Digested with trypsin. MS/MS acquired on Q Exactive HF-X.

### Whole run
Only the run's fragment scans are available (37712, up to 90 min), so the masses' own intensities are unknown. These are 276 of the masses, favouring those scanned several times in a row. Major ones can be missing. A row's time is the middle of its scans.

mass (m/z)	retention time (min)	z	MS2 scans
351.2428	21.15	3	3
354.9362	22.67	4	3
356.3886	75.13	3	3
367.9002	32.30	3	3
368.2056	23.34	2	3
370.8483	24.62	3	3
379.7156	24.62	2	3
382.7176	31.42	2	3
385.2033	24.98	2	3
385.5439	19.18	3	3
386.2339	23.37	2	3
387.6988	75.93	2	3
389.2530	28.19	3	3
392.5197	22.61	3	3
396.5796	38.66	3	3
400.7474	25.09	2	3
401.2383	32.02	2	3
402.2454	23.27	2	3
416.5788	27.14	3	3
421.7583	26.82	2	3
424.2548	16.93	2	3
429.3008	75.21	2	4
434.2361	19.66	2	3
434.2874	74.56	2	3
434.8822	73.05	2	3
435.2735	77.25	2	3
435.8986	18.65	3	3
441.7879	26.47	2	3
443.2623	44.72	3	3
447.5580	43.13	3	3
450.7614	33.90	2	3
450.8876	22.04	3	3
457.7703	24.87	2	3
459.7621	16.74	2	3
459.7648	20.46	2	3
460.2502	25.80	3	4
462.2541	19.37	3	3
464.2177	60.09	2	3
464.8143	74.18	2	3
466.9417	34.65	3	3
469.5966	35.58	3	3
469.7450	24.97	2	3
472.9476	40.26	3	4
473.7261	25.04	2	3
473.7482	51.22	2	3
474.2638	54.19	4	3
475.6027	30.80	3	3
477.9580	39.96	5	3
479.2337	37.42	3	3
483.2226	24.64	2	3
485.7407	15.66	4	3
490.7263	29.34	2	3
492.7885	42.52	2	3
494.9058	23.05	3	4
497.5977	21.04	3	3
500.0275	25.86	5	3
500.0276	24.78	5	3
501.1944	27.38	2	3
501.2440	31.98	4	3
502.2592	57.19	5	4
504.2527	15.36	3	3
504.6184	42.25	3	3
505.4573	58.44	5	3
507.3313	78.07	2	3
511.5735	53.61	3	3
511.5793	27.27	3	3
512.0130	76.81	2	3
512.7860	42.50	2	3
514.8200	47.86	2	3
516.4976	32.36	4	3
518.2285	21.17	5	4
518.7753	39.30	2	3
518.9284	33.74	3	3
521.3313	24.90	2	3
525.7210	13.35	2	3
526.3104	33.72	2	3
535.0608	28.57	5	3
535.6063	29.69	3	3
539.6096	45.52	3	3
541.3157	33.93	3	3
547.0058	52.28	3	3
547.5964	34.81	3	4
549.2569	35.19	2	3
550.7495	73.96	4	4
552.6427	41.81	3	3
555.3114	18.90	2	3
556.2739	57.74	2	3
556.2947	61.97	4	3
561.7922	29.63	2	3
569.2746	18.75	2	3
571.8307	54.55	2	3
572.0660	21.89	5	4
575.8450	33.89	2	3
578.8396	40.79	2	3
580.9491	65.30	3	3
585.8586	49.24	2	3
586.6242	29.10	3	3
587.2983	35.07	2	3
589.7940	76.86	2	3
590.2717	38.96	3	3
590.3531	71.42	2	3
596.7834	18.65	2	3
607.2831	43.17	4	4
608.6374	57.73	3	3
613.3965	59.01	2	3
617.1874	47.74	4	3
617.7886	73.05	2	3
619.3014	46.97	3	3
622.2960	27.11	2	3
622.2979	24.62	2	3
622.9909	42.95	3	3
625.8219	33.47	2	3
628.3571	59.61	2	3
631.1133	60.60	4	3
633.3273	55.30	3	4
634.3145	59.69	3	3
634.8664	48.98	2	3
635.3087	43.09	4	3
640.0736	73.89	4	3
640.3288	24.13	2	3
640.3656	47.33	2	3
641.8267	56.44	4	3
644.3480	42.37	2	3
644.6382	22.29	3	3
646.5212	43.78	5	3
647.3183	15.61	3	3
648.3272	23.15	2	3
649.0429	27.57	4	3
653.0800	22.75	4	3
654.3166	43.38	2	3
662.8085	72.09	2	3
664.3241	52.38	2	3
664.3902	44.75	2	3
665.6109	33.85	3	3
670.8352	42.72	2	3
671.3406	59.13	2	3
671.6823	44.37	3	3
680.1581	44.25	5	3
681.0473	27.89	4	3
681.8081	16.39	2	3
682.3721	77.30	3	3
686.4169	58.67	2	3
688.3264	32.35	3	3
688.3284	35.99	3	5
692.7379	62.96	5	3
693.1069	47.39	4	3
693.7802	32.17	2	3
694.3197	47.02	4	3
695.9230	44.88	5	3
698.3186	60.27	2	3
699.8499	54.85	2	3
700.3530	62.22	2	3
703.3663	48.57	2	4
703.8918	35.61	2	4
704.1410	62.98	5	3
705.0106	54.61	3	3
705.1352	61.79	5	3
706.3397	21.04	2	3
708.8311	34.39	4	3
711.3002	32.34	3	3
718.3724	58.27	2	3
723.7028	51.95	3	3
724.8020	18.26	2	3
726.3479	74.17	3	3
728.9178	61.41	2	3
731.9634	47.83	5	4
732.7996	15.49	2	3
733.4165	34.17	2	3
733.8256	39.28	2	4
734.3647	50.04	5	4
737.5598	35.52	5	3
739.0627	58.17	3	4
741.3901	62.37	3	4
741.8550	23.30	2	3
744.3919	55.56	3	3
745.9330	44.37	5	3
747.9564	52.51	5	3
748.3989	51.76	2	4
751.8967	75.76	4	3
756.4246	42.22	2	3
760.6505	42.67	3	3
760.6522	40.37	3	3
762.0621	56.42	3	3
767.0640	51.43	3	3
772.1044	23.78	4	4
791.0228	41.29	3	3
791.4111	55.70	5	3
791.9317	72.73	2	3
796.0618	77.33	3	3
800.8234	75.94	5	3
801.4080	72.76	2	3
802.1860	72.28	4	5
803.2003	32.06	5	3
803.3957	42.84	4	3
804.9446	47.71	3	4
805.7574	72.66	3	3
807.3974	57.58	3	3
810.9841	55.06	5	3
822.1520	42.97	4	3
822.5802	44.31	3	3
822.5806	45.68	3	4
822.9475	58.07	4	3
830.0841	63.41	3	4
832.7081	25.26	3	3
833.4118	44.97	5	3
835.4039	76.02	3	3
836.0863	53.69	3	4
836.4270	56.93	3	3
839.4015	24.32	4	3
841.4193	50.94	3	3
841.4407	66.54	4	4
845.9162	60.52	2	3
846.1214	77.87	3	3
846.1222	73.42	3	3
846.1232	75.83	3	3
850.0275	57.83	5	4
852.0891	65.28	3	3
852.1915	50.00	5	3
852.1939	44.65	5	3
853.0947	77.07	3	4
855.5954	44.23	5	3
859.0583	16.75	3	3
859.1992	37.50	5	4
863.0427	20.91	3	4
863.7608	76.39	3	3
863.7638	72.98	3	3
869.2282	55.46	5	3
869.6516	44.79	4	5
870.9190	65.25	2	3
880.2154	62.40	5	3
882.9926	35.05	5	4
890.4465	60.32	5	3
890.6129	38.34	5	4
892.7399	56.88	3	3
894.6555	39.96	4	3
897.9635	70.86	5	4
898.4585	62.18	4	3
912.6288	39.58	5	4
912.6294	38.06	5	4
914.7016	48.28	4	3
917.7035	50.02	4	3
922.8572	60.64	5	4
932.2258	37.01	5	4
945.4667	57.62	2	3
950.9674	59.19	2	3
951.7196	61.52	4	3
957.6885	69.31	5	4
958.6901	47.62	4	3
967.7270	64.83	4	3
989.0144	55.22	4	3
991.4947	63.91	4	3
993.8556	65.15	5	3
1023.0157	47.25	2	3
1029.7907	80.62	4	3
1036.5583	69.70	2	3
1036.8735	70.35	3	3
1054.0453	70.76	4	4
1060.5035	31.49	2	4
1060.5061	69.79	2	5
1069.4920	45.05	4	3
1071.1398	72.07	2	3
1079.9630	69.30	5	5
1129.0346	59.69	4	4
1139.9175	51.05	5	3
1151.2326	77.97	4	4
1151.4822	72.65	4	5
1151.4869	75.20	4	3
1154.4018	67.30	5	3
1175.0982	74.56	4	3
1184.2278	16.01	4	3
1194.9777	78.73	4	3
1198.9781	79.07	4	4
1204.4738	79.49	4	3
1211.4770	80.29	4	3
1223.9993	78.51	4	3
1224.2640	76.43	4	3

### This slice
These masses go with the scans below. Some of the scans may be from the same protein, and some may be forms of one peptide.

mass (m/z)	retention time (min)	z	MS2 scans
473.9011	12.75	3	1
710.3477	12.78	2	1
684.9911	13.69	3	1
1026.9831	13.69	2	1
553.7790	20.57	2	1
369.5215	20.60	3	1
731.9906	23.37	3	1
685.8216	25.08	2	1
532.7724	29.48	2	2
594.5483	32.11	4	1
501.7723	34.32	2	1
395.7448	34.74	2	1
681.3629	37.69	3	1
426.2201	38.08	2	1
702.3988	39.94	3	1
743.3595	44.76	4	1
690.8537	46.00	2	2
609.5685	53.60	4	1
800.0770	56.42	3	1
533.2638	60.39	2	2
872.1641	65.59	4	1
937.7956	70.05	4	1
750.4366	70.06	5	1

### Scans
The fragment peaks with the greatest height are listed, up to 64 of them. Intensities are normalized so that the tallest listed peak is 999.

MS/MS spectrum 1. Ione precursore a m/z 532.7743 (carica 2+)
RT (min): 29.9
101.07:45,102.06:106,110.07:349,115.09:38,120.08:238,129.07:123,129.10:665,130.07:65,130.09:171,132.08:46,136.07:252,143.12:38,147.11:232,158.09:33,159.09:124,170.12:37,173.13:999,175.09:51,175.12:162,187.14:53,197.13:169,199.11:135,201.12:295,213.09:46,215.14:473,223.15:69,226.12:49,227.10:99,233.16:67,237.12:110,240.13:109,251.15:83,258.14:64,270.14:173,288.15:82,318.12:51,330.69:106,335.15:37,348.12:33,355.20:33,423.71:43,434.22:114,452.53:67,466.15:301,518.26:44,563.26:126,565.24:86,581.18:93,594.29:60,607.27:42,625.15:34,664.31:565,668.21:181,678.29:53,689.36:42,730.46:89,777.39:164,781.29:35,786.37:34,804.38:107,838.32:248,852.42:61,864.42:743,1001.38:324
Peak labels: y1 +R (175.12); y2 +C(cam) (335.15); y3 +V (434.22); y4 +E (563.26); y5 +T (664.31); y6 +I (777.39); y7 +S (864.42); b2 +SL (201.12); b3 +S (288.15); y1-NH3 (158.09); y2-NH3 (318.12); y7-H2O^2+ (423.71); b3-H2O (270.14); a2 (173.13); E immonium (102.06)
Call: SLSITEVC(cam)R
Certainty: almost certain
Could also be: none

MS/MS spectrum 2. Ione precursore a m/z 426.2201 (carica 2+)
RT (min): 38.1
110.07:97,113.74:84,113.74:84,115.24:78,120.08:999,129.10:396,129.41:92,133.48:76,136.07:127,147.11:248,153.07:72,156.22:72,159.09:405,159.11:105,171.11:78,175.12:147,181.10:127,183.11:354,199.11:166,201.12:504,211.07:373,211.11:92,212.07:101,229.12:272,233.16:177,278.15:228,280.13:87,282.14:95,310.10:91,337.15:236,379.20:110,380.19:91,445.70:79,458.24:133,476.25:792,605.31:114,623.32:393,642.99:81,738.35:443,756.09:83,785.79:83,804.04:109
Peak labels: y1 +K (147.11); y2 +M (278.15); y3 +T (379.20); y4 +P (476.25); y5 +F (623.32); y6 +D (738.35); b2 +LD (229.12); y1-H2O (129.10); y4-H2O (458.24); y5-H2O (605.31); b2-H2O (211.11); a2 (201.12); PT-CO internal (171.11); PT-H2O internal (181.10); PT internal (199.11); F immonium (120.08)
Call: LDFPTMK
Certainty: almost certain
Could also be: none

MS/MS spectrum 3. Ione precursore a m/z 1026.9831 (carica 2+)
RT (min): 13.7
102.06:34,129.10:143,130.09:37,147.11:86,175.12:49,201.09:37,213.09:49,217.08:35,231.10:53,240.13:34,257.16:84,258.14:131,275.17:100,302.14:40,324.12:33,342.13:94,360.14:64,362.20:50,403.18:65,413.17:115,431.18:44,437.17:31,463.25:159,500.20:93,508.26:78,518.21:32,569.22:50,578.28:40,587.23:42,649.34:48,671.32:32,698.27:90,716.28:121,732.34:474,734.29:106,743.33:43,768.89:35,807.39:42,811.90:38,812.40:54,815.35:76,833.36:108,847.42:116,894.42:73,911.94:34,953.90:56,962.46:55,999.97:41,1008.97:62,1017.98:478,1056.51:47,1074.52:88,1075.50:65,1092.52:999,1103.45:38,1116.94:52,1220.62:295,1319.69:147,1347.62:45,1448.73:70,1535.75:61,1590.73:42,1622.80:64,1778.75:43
Peak labels: y1 +K (147.11); y2 +Q (275.17); y3 +S (362.20); y4 +T (463.25); y5 +D (578.28); y7 +TQ (807.39); y8 +S (894.42); y10 +PT (1092.52); y11 +K (1220.62); y12 +V (1319.69); y13 +E (1448.73); y14 +S (1535.75); y15 +S (1622.80); y15^2+ (811.90); y16^2+ +A (847.42); y17^2+ +E (911.94); y18^2+ +T (962.46); b2 +ET (231.10); b3 +E (360.14); b4 +A (431.18); b5 +S (518.21); b7 +SE (734.29); b8 +V (833.36); b13 (1347.62); b15 +QD (1590.73); y1-H2O (129.10); y1-NH3 (130.09); y2-H2O (257.16); y2-NH3 (258.14); y10-H2O (1074.52); y10-NH3 (1075.50); b2-H2O (213.09); b3-H2O (342.13); b4-H2O (413.17); b5-H2O (500.20); b6-H2O (587.23); b7-H2O (716.28); b8-H2O (815.35); a1 (102.06); a4 (403.18); prec-H2O^2+ (1017.98); EA internal (201.09); SE internal (217.08); TEA internal (302.14); y15^2+ M+1 (812.40)
Call: ETEASSEVKPTSTQDTSQK
Certainty: almost certain
Could also be: none

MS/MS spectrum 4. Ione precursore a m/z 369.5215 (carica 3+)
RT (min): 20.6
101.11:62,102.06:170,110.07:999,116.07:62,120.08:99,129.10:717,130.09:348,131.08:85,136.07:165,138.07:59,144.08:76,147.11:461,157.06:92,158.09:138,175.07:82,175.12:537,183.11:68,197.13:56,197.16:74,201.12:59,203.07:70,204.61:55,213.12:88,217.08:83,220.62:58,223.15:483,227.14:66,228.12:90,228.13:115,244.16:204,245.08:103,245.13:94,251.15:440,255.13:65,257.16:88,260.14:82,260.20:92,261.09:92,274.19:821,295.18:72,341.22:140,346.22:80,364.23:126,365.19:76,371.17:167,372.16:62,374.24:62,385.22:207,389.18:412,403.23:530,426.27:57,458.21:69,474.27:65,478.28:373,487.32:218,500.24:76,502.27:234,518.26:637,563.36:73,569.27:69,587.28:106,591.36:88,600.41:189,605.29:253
Peak labels: y1 +R (175.12); y2 +V (274.19); y3 +E (403.23); y4 +D (518.26); y5 +S (605.29); b2 +KM (260.14); b3 +E (389.18); b4 +L (502.27); y1-NH3 (158.09); y2-NH3 (257.16); y3-H2O (385.22); y4-H2O (500.24); y5-H2O (587.28); b3-H2O (371.17); b3-NH3 (372.16); b8-NH3^2+ (458.21); a1 (101.11); a4 (474.27); E immonium (102.06)
Call: KMELSDEVR
Certainty: almost certain
Could also be: none

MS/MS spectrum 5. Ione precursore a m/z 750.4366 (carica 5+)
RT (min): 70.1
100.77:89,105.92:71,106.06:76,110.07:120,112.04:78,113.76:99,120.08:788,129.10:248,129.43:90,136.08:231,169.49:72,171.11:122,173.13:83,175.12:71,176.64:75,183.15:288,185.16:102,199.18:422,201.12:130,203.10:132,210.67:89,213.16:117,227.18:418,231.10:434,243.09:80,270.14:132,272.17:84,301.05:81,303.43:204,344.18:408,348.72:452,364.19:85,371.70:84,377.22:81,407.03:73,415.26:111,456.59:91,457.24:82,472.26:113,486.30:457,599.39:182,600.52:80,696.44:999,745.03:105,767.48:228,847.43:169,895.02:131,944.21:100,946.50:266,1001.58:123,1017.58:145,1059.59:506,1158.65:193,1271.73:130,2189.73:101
Peak labels: y1 +R (175.12); y2 +P (272.17); y4 +TL (486.30); y5 +I (599.39); y6 +P (696.44); y6^2+ (348.72); y7 +A (767.48); y9 +SF (1001.58); b2 +LL (227.18); a2 (199.18); GL internal (171.11); LS-CO internal (173.13); LS internal (201.12); TAP internal (270.14); LLST internal (415.26); H immonium (110.07); F immonium (120.08)
Call: LLLSTVVGLFTAPGLHLKQPFVQSLSSFAPITLPR
Certainty: about even
Could also be: none
Probable co-eluting peptide: TELVLVNYIYFK, 2+, precursor 751.42. Ions: b2 (231.10); b3 (344.18); y3 (457.24); y6 (847.43); y7 (946.50); y8 (1059.59); y10 (1271.73)

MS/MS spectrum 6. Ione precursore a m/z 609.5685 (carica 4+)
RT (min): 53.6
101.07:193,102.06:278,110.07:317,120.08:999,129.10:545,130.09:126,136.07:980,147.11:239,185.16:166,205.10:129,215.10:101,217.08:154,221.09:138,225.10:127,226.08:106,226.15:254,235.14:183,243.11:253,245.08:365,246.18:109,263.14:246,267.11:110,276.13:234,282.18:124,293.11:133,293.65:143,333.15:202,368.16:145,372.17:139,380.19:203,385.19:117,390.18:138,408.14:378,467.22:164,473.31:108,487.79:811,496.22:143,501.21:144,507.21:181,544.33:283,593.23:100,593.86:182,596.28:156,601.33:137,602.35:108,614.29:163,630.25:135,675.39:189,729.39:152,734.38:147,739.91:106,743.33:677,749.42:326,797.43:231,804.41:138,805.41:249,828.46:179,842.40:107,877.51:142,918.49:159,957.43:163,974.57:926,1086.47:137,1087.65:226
Peak labels: y1 +K (147.11); y2 +V (246.18); y4 +VQ (473.31); y5 +E (602.35); y6 +F (749.42); y7 +K (877.51); y8 +P (974.57); y8^2+ (487.79); y9 +L (1087.65); y9^2+ (544.33); y10^2+ +V (593.86); y11^2+ +Y (675.39); y12^2+ +E (739.91); y13^2+ +D (797.43); b3 +IEH (380.19); b4 +S (467.22); b5 +F (614.29); b6 +E (743.33); b6^2+ (372.17); b7 +V (842.40); b8 +D (957.43); b9 +E (1086.47); y1-H2O (129.10); y1-NH3 (130.09); b5-H2O (596.28); VD internal (215.10); DE-CO internal (217.08); HS internal (225.10); PK internal (226.15); YV-CO internal (235.14); DE internal (245.08); YV internal (263.14); EH internal (267.11); EY internal (293.11); DEY internal (408.14); EHSF internal (501.21); VDEY internal (507.21); PKFEV internal (601.33); PKFEVQ internal (729.39); Q immonium (101.07); E immonium (102.06); H immonium (110.07); F immonium (120.08); Y immonium (136.07)
Call: IEHSFEVDEYVLPKFEVQVK
Certainty: almost certain
Could also be: none

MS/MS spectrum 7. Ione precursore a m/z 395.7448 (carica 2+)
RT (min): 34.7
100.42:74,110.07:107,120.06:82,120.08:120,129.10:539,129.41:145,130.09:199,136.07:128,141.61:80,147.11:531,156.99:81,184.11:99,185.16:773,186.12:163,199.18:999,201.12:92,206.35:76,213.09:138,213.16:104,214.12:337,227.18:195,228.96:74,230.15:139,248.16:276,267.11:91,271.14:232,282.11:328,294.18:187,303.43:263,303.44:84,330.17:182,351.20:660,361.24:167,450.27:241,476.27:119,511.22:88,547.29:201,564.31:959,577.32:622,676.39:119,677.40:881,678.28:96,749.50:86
Peak labels: y1 +K (147.11); y2 +F (294.18); y3 +G (351.20); y4 +V (450.27); y5 +N (564.31); y6 +L (677.40); b2 +LL (227.18); y1-H2O (129.10); y1-NH3 (130.09); y5-NH3 (547.29); a2 (199.18); NV-CO internal (186.12); NV internal (214.12); NVG internal (271.14); F immonium (120.08)
Call: LLNVGFK
Certainty: almost certain
Could also be: none

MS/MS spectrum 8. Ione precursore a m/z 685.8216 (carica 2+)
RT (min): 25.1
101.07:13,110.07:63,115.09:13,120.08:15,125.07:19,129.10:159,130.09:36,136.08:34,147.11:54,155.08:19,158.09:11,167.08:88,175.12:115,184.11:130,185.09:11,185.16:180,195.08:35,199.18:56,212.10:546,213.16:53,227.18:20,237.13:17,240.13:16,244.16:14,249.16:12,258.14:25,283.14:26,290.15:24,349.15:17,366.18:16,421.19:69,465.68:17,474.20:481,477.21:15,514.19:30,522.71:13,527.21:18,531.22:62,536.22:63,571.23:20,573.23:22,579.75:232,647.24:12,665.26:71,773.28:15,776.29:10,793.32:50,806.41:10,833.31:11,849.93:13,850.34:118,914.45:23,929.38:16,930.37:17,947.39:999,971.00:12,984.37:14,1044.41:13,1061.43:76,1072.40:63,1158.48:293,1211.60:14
Peak labels: y1 +R (175.12); y2 +D (290.15); y3 +M (421.19); y4 +D (536.22); y5 +E (665.26); y6 +Q (793.32); y7 +G (850.34); y8 +P (947.39); y8^2+ (474.20); y9 +N (1061.43); y9^2+ (531.22); y10 +P (1158.48); y10^2+ (579.75); b2 +LV (213.16); y1-NH3 (158.09); y5-H2O (647.24); y6-NH3 (776.29); y7-NH3 (833.31); y8-H2O (929.38); y8-NH3 (930.37); y8-NH3^2+ (465.68); y9-NH3 (1044.41); y9-NH3^2+ (522.71); y10-NH3^2+ (571.23); a2 (185.16); PG internal (155.08); PN-CO internal (184.11); PN internal (212.10); PGQ internal (283.14); PNPG internal (366.18); PGQED internal (527.21); Q immonium (101.07)
Call: LVPNPGQEDMDR
Certainty: almost certain
Could also be: none

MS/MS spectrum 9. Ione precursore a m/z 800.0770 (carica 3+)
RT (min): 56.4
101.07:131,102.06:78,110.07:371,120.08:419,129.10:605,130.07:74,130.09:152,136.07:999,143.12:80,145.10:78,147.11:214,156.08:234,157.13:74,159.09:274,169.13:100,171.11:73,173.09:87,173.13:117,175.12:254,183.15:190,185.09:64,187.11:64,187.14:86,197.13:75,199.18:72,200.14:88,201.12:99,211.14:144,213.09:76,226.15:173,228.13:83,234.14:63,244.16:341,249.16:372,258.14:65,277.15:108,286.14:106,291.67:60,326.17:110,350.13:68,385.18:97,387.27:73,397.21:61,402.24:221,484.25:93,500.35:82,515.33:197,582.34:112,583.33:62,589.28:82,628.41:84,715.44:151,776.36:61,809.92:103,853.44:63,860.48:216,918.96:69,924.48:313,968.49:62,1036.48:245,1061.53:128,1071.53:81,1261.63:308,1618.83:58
Peak labels: y1 +R (175.12); y6 (776.36); y8 +PY (1036.48); y10 +PK (1261.63); y13 +PLF (1618.83); y13^2+ (809.92); y14^2+ +S (853.44); y15^2+ +M (918.96); y16^2+ +V (968.49); y18^2+ +GE (1061.53); b2 +LY (277.15); a2 (249.16); GEV internal (286.14); YGE internal (350.13); E immonium (102.06); F immonium (120.08); Y immonium (136.07)
Call: LYGEVMSPLFPKPYPNNFER
Certainty: highly likely
Could also be: none

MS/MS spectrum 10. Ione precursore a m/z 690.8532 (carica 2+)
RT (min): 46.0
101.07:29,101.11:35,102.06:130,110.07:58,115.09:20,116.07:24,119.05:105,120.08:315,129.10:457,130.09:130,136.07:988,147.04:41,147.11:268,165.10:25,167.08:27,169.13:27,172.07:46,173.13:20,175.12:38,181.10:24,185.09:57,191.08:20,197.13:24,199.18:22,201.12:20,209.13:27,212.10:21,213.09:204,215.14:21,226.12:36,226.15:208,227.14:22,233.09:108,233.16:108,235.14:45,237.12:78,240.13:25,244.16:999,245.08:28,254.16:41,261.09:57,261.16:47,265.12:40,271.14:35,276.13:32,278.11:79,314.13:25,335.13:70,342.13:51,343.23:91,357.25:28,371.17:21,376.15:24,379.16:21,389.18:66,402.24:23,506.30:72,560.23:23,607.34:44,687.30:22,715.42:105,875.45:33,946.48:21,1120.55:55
Peak labels: y1 +K (147.11); y7 (715.42); y8 +C(cam) (875.45); y9 +A (946.48); y11 +SS (1120.55); b2 +LF (261.16); y1-H2O (129.10); y1-NH3 (130.09); a2 (233.16); K immonium (101.11); F immonium (120.08)
Call: LFSSAC(cam)PGGIMLK
Certainty: highly likely
Could also be: none

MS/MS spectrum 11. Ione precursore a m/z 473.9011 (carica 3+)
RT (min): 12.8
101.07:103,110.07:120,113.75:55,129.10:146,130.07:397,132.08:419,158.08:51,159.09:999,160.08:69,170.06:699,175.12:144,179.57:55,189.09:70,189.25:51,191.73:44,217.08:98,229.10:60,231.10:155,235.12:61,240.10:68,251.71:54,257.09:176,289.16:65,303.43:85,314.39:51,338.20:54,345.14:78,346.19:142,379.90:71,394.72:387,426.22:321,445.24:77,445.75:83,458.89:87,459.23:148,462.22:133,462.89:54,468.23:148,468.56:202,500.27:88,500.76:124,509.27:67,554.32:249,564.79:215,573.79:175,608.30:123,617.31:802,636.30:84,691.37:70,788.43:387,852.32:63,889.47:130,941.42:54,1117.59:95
Peak labels: y1 +R (175.12); y2 +N (289.16); y3 +H (426.22); y4 +K (554.32); y5 +H (691.37); y5^2+ (346.19); y6 +P (788.43); y6^2+ (394.72); y7 +T (889.47); y7^2+ (445.24); y8^2+ +Q (509.27); y9^2+ +E (573.79); y10^2+ +S (617.31); y8-H2O^2+ (500.27); y8-NH3^2+ (500.76); y9-H2O^2+ (564.79); y10-H2O^2+ (608.30); prec-NH3^3+ (468.23); SE-CO internal (189.09); SE internal (217.08); PH internal (235.12); SEQ internal (345.14); Q immonium (101.07); H immonium (110.07); W immonium (159.09); y7^2+ M+1 (445.75); prec-NH3^3+ M+1 (468.56)
Call: WSEQTPHKHNR
Certainty: almost certain
Could also be: none

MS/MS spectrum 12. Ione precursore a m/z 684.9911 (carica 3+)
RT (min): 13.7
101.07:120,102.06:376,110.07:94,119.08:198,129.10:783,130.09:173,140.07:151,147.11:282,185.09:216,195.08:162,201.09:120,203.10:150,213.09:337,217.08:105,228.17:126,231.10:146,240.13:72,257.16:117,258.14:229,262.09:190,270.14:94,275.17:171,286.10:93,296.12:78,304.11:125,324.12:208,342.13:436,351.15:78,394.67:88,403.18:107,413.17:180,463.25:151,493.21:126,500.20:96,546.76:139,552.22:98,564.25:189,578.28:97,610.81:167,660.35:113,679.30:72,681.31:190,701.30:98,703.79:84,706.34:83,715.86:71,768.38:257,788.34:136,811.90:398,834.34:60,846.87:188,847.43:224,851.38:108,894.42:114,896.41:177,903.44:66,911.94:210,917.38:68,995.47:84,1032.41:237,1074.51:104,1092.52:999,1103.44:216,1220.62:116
Same neutral mass as scan 3, in a different charge state and at about the same time. The peaks in common include scan 3's y2, y4, y5, y8, y10, y11, y15^2+ and y17^2+.
Peak labels: y1 +K (147.11); y2 +Q (275.17); y4 +TS (463.25); y5 +D (578.28); y6 +Q (706.34); y8 +ST (894.42); y9 +T (995.47); y10 +P (1092.52); y10^2+ (546.76); y11 +K (1220.62); y11^2+ (610.81); y12^2+ +V (660.35); y14^2+ +SE (768.38); y15^2+ +S (811.90); y17^2+ +EA (911.94); b2 +ET (231.10); y1-H2O (129.10); y1-NH3 (130.09); y2-H2O (257.16); y2-NH3 (258.14); y10-H2O (1074.51); y13-H2O^2+ (715.86); b2-H2O (213.09); b3-H2O (342.13); b4-H2O (413.17); b5-H2O (500.20); a1 (102.06); a2 (203.10); EA internal (201.09); SE internal (217.08); VK internal (228.17); SSE-H2O internal (286.10); SSE internal (304.11); SSEV internal (403.18); Q immonium (101.07)
Call: ETEASSEVKPTSTQDTSQK
Certainty: almost certain
Could also be: none

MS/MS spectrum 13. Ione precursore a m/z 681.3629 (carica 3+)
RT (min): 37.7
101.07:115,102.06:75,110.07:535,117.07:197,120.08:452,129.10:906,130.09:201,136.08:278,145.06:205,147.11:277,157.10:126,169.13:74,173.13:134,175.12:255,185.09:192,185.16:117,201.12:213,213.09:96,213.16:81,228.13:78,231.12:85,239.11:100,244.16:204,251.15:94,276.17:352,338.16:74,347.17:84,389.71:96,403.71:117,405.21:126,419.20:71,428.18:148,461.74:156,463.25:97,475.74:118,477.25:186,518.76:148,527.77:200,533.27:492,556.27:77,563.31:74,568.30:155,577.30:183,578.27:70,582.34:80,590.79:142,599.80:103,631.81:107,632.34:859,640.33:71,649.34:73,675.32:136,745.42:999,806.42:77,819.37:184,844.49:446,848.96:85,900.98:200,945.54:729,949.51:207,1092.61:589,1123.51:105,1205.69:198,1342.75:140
Peak labels: y1 +R (175.12); y2 +T (276.17); y3 +E (405.21); y4 +Q (533.27); y5 +V (632.34); y6 +L (745.42); y7 +V (844.49); y8 +T (945.54); y9 +F (1092.61); y10 +L (1205.69); y11 +H (1342.75); y15^2+ (900.98); y16^2+ +P (949.51); b2 +GS (145.06); b8^2+ (419.20); b9^2+ +L (475.74); b11^2+ +FT (599.80); b12^2+ +V (649.34); y14-NH3^2+ (848.96); b8-H2O (819.37); b11-H2O^2+ (590.79); b12-H2O^2+ (640.33); a2 (117.07); SP-CO internal (157.10); TV-CO internal (173.13); SP internal (185.09); VL-CO internal (185.16); TV internal (201.12); VL internal (213.16); VQ internal (228.13); HL internal (251.15); PSQD internal (428.18); PSQDK internal (556.27); Q immonium (101.07); E immonium (102.06); H immonium (110.07); F immonium (120.08)
Call: GSPSQDKHLFTVLVQETR
Certainty: almost certain
Could also be: none

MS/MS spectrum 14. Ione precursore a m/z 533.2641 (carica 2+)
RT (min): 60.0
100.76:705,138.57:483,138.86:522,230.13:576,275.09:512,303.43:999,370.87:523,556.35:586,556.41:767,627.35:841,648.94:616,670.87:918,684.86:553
Peak labels: y5 (627.35)
Call: YSSTHTIEK
Certainty: about even
Could also be: none

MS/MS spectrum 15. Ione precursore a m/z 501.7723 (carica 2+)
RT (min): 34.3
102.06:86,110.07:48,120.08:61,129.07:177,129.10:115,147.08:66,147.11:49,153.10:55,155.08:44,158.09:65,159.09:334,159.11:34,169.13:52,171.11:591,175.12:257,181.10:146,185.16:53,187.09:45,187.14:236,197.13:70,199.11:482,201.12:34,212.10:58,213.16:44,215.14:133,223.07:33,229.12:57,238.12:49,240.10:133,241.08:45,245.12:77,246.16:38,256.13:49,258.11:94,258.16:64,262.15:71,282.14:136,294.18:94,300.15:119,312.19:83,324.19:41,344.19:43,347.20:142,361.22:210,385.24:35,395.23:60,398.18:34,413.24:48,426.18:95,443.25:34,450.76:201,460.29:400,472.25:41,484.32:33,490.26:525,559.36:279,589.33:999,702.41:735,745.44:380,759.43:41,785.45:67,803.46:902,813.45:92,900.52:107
Peak labels: y1 +R (175.12); y2 +A (246.16); y3 +T (347.20); y4 +L (460.29); y5 +V (559.36); y6 +W (745.44); b2 +EQ (258.11); y1-NH3 (158.09); b2-H2O (240.10); b2-NH3 (241.08); b3-H2O (426.18); a1 (102.06); VLTA internal (385.24); W immonium (159.09)
Call: EQWVLTAR
Certainty: almost certain
Could also be: none

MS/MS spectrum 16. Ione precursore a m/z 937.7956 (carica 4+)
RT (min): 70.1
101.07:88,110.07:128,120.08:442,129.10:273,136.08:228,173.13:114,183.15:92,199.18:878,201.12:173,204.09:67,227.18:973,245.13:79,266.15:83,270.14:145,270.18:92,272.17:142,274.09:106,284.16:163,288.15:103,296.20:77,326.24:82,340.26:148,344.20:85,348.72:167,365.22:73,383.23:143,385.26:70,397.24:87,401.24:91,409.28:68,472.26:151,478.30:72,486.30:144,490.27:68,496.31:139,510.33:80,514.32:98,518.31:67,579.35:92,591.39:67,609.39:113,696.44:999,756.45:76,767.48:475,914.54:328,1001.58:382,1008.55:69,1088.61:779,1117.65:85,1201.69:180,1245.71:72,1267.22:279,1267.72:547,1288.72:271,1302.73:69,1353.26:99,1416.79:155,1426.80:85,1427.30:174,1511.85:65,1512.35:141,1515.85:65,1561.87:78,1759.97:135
Peak labels: y2 +PR (272.17); y3 +L (385.26); y4 +T (486.30); y6 +PI (696.44); y6^2+ (348.72); y7 +A (767.48); y8 +F (914.54); y9 +S (1001.58); y10 +S (1088.61); y11 +L (1201.69); y12 +S (1288.72); y13 +Q (1416.79); y14 +V (1515.85); y16 +PF (1759.97); y23^2+ (1267.22); y24^2+ +A (1302.73); y25^2+ +T (1353.26); y26^2+ +F (1426.80); y28^2+ +GL (1511.85); b2 +LL (227.18); b3 +L (340.26); b4-H2O (409.28); b5-H2O (510.33); b6-H2O (609.39); a2 (199.18); LS-CO internal (173.13); LS internal (201.12); PF internal (245.13); TAP internal (270.14); VGL internal (270.18); STV internal (288.15); PFV internal (344.20); APIT internal (383.23); LSTV internal (401.24); QPFV internal (472.26); PGLHL internal (518.31); Q immonium (101.07); H immonium (110.07); F immonium (120.08); y23^2+ M+1 (1267.72); y26^2+ M+1 (1427.30); y28^2+ M+1 (1512.35)
Call: LLLSTVVGLFTAPGLHLKQPFVQSLSSFAPITLPR
Certainty: almost certain
Could also be: none

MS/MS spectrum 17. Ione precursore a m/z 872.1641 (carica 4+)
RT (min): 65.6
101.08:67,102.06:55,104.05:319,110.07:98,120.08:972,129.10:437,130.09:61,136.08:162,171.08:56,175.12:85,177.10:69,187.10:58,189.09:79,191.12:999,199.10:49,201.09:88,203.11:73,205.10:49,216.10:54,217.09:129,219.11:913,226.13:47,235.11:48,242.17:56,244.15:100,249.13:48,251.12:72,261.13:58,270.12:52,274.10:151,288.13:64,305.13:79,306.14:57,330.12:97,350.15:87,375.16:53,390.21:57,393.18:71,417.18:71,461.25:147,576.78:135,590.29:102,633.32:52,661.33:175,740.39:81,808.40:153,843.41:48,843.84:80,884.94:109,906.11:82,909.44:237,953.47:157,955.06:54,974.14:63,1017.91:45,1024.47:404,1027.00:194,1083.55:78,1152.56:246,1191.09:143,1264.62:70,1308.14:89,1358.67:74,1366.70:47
Peak labels: y1 +R (175.12); y3 +SQ (390.21); y4 +A (461.25); y5 +E (590.29); y6 +A (661.33); y7 +F (808.40); y8 +T (909.44); y9 +D (1024.47); y10 +K (1152.56); y10^2+ (576.78); y12 +TI (1366.70); y13^2+ +L (740.39); y16^2+ +SSD (884.94); y17^2+ +H (953.47); y18^2+ +F (1027.00); y19^2+ +I (1083.55); y21^2+ +SQ (1191.09); y22^2+ +F (1264.62); y22^3+ (843.41); y23^2+ +S (1308.14); y24^2+ +T (1358.67); y24^3+ (906.11); y26^3+ +GF (974.14); b3 +AFM (350.15); a2 (191.12); GF-CO internal (177.10); TS internal (189.09); AE internal (201.09); GF internal (205.10); SQ internal (216.10); SEG internal (274.10); GFT internal (306.14); GFTS internal (393.18); E immonium (102.06); M immonium (104.05); H immonium (110.07); F immonium (120.08)
Call: AFMSEGFTSFSQIFHSSDLTIKDTFAEASQR
Certainty: almost certain
Could also be: none

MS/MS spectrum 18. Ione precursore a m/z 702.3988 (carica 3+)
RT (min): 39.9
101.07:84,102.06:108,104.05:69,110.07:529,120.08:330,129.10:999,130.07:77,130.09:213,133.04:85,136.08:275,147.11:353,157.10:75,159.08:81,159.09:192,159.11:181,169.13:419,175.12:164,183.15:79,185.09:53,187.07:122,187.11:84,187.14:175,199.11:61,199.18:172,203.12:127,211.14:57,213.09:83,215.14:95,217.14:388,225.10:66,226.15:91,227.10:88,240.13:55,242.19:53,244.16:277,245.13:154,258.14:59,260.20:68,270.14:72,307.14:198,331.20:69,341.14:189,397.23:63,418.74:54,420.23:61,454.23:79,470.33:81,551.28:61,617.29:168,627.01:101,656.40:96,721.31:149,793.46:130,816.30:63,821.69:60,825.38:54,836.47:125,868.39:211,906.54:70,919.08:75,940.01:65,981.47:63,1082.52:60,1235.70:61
Peak labels: y1 +K (147.11); y2 +I (260.20); y3^2+ +I (187.14); y4 +P (470.33); y6 +GE (656.40); y7 +H (793.46); y7^2+ (397.23); y8 +I (906.54); y11 +TEV (1235.70); y17^2+ (940.01); y17^3+ (627.01); y1-H2O (129.10); y1-NH3 (130.09); y2-H2O (242.19); b3-H2O^2+ (169.13); a2 (199.18); E immonium (102.06); H immonium (110.07)
Call: LIKEGETVTEVIHGEPIIK
Certainty: almost certain
Could also be: none

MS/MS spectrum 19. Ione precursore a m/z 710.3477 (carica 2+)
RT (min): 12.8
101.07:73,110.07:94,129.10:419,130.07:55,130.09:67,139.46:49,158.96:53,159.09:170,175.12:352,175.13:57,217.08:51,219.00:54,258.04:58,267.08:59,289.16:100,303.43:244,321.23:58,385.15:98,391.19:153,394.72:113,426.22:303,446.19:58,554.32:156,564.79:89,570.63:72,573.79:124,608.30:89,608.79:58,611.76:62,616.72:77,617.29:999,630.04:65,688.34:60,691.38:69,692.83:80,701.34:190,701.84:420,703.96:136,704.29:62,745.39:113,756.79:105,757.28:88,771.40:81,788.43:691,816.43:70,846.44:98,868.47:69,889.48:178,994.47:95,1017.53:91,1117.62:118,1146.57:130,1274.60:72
The same neutral mass as scan 11, at another charge and at about the same time. Recurring here: that scan's y2, y3, y4, y5, y6, y6^2+, y7 and y9^2+.
Peak labels: y1 +R (175.12); y2 +N (289.16); y3 +H (426.22); y4 +K (554.32); y5 +H (691.38); y6 +P (788.43); y6^2+ (394.72); y7 +T (889.48); y8 +Q (1017.53); y9 +E (1146.57); y9^2+ (573.79); b8 (994.47); y6-NH3 (771.40); y9-H2O^2+ (564.79); y10-H2O^2+ (608.30); y10-NH3^2+ (608.79); b3-H2O (385.15); prec-H2O^2+ (701.34); prec-NH3^2+ (701.84); SE internal (217.08); Q immonium (101.07); H immonium (110.07); W immonium (159.09)
Call: WSEQTPHKHNR
Certainty: almost certain
Could also be: none

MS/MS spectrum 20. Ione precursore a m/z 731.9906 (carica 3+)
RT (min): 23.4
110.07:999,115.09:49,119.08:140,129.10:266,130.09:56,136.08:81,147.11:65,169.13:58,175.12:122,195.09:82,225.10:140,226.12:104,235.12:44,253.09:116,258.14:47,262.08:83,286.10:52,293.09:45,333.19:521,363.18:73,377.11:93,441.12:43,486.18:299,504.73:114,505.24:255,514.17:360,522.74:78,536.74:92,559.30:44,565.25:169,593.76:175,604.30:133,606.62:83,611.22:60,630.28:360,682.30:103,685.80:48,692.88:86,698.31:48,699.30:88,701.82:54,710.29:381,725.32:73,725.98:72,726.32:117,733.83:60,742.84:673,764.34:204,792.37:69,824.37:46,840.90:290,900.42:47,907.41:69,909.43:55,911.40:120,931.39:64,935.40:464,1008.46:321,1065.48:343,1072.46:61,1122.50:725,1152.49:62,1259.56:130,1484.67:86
Peak labels: y1 +R (175.12); y3 +GT (333.19); y5 +GD (505.24); y6 +V (604.30); y7 +C(cam) (764.34); y8 +F (911.40); y9 +P (1008.46); y9^2+ (504.73); y10 +G (1065.48); y11 +G (1122.50); y12 +H (1259.56); y12^2+ (630.28); y14 +PQ (1484.67); y14^2+ (742.84); y15^2+ +V (792.37); y16^2+ +P (840.90); y17^2+ +H (909.43); y17^3+ (606.62); y19^3+ +C(cam)D (698.31); b2 +TC(cam) (262.08); b3 +D (377.11); b4 +H (514.17); b5 +P (611.22); b6 +V (710.29); b8 +PQ (935.40); b9 +H (1072.46); b9^2+ (536.74); b10^2+ +G (565.25); b11^2+ +G (593.76); b17^2+ (931.39); y13-NH3^2+ (685.80); y14-H2O^2+ (733.83); y17-H2O^2+ (900.42); a4 (486.18); a6 (682.30); a8 (907.41); prec-NH3^3+ (726.32); HG internal (195.09); DH-CO internal (225.10); PQ internal (226.12); HP internal (235.12); DH internal (253.09); PQH internal (363.18); PVPQH internal (559.30); H immonium (110.07)
Call: TC(cam)DHPVPQHGGPFC(cam)VGDGTR
Certainty: almost certain
Could also be: none

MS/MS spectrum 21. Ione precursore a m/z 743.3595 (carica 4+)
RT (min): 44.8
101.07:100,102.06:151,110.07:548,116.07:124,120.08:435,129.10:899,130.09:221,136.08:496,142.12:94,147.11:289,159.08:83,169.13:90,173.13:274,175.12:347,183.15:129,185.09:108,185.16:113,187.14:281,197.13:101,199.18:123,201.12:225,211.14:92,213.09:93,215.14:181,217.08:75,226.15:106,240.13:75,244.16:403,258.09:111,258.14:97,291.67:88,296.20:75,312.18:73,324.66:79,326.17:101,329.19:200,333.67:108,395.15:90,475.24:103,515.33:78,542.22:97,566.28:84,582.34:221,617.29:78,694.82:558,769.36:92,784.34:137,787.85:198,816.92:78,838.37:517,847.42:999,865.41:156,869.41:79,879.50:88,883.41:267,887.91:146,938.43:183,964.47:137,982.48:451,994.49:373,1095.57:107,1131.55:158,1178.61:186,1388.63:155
Peak labels: y1 +R (175.12); y2 +H (312.18); y3 +Y (475.24); y6 +PFQ (847.42); y7 +F (994.49); y8 +H (1131.55); y8^2+ (566.28); y10 +PC(cam) (1388.63); y10^2+ (694.82); y12^2+ +GE (787.85); y13^2+ +T (838.37); y14^2+ +V (887.91); y15^2+ +T (938.43); b2 +LT (215.14); b7 (784.34); b8 +V (883.41); b9 +V (982.48); b10 +L (1095.57); b2-H2O (197.13); b8-H2O (865.41); b9-H2O (964.47); b11-H2O (1178.61); a2 (187.14); TG internal (159.08); TV-CO internal (173.13); TV internal (201.12); TD internal (217.08); VTG-H2O internal (240.13); PC(cam) internal (258.09); VTG internal (258.14); PC(cam)H internal (395.15); PC(cam)HF internal (542.22); Q immonium (101.07); E immonium (102.06); H immonium (110.07); F immonium (120.08); Y immonium (136.08)
Call: LTDSEHTVVLTVTGEPC(cam)HFPFQYHR
Certainty: almost certain
Could also be: none

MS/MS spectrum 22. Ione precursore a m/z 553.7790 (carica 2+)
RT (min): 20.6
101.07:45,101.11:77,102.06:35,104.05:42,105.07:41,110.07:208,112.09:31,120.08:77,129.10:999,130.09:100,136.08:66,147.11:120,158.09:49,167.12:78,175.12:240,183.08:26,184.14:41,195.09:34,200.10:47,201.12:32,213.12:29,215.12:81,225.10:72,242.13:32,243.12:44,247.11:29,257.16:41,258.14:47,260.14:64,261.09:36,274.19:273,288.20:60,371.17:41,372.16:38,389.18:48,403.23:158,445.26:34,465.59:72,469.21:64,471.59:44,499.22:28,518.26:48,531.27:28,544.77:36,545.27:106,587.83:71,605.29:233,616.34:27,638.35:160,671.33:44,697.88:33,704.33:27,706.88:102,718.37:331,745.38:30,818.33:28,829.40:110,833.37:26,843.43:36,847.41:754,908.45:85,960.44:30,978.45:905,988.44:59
Same neutral mass as scan 4, in a different charge state and at about the same time. The peaks in common include scan 4's b2, b3, y1, y2, y3, y4 and y5.
Peak labels: y1 +R (175.12); y2 +V (274.19); y3 +E (403.23); y4 +D (518.26); y5 +S (605.29); y6 +L (718.37); y7 +E (847.41); y8 +M (978.45); b2 +KM (260.14); b3 +E (389.18); b6 +LSD (704.33); b7 +E (833.37); y1-NH3 (158.09); y2-NH3 (257.16); y7-H2O (829.40); y8-H2O (960.44); b2-H2O (242.13); b2-NH3 (243.12); b3-H2O (371.17); b3-NH3 (372.16); a1 (101.11); prec-H2O^2+ (544.77); prec-NH3^2+ (545.27); LS internal (201.12); ME internal (261.09); E immonium (102.06); M immonium (104.05); R-NH3 immonium (112.09)
Call: KMELSDEVR
Certainty: almost certain
Could also be: none

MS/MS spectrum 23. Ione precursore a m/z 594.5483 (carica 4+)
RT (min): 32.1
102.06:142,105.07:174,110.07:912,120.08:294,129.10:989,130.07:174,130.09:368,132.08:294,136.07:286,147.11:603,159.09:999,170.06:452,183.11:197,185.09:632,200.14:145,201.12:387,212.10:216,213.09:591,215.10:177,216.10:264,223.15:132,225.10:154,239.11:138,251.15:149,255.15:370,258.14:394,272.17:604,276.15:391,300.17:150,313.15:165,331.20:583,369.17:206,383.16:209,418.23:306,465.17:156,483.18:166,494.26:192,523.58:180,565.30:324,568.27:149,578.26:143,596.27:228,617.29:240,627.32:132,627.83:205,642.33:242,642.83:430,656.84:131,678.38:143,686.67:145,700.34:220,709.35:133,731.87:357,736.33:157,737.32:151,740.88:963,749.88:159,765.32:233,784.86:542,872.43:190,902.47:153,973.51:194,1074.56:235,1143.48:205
Peak labels: y1 +K (147.11); y3 +PS (331.20); y4 +S (418.23); y5 +F (565.30); y6 +I (678.38); y8 +SH (902.47); y9 +A (973.51); y10 +T (1074.56); y12^2+ +TH (656.84); y14^2+ +PA (740.88); y14^3+ (494.26); b2 +WL (300.17); y1-H2O (129.10); y1-NH3 (130.09); y14-H2O^2+ (731.87); a2 (272.17); EESH internal (483.18); E immonium (102.06); H immonium (110.07); F immonium (120.08); W immonium (159.09)
Call: WLEESHIPATHTASHIFSPSK
Certainty: almost certain
Could also be: none

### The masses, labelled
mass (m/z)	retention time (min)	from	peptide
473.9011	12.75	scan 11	WSEQTPHKHNR
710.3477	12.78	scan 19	WSEQTPHKHNR
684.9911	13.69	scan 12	ETEASSEVKPTSTQDTSQK
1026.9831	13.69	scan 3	ETEASSEVKPTSTQDTSQK
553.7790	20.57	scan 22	KMELSDEVR
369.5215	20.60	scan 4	KMELSDEVR
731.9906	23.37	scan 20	TC(cam)DHPVPQHGGPFC(cam)VGDGTR
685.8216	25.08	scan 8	LVPNPGQEDMDR
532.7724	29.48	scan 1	SLSITEVC(cam)R
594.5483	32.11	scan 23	WLEESHIPATHTASHIFSPSK
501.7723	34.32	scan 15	EQWVLTAR
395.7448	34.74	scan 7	LLNVGFK
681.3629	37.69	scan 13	GSPSQDKHLFTVLVQETR
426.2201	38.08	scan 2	LDFPTMK
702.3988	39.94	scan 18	LIKEGETVTEVIHGEPIIK
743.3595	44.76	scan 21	LTDSEHTVVLTVTGEPC(cam)HFPFQYHR
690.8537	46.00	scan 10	LFSSAC(cam)PGGIMLK
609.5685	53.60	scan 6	IEHSFEVDEYVLPKFEVQVK
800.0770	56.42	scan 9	LYGEVMSPLFPKPYPNNFER
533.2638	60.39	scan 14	YSSTHTIEK (uncertain)
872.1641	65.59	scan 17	AFMSEGFTSFSQIFHSSDLTIKDTFAEASQR
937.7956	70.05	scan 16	LLLSTVVGLFTAPGLHLKQPFVQSLSSFAPITLPR
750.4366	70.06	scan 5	LLLSTVVGLFTAPGLHLKQPFVQSLSSFAPITLPR (uncertain)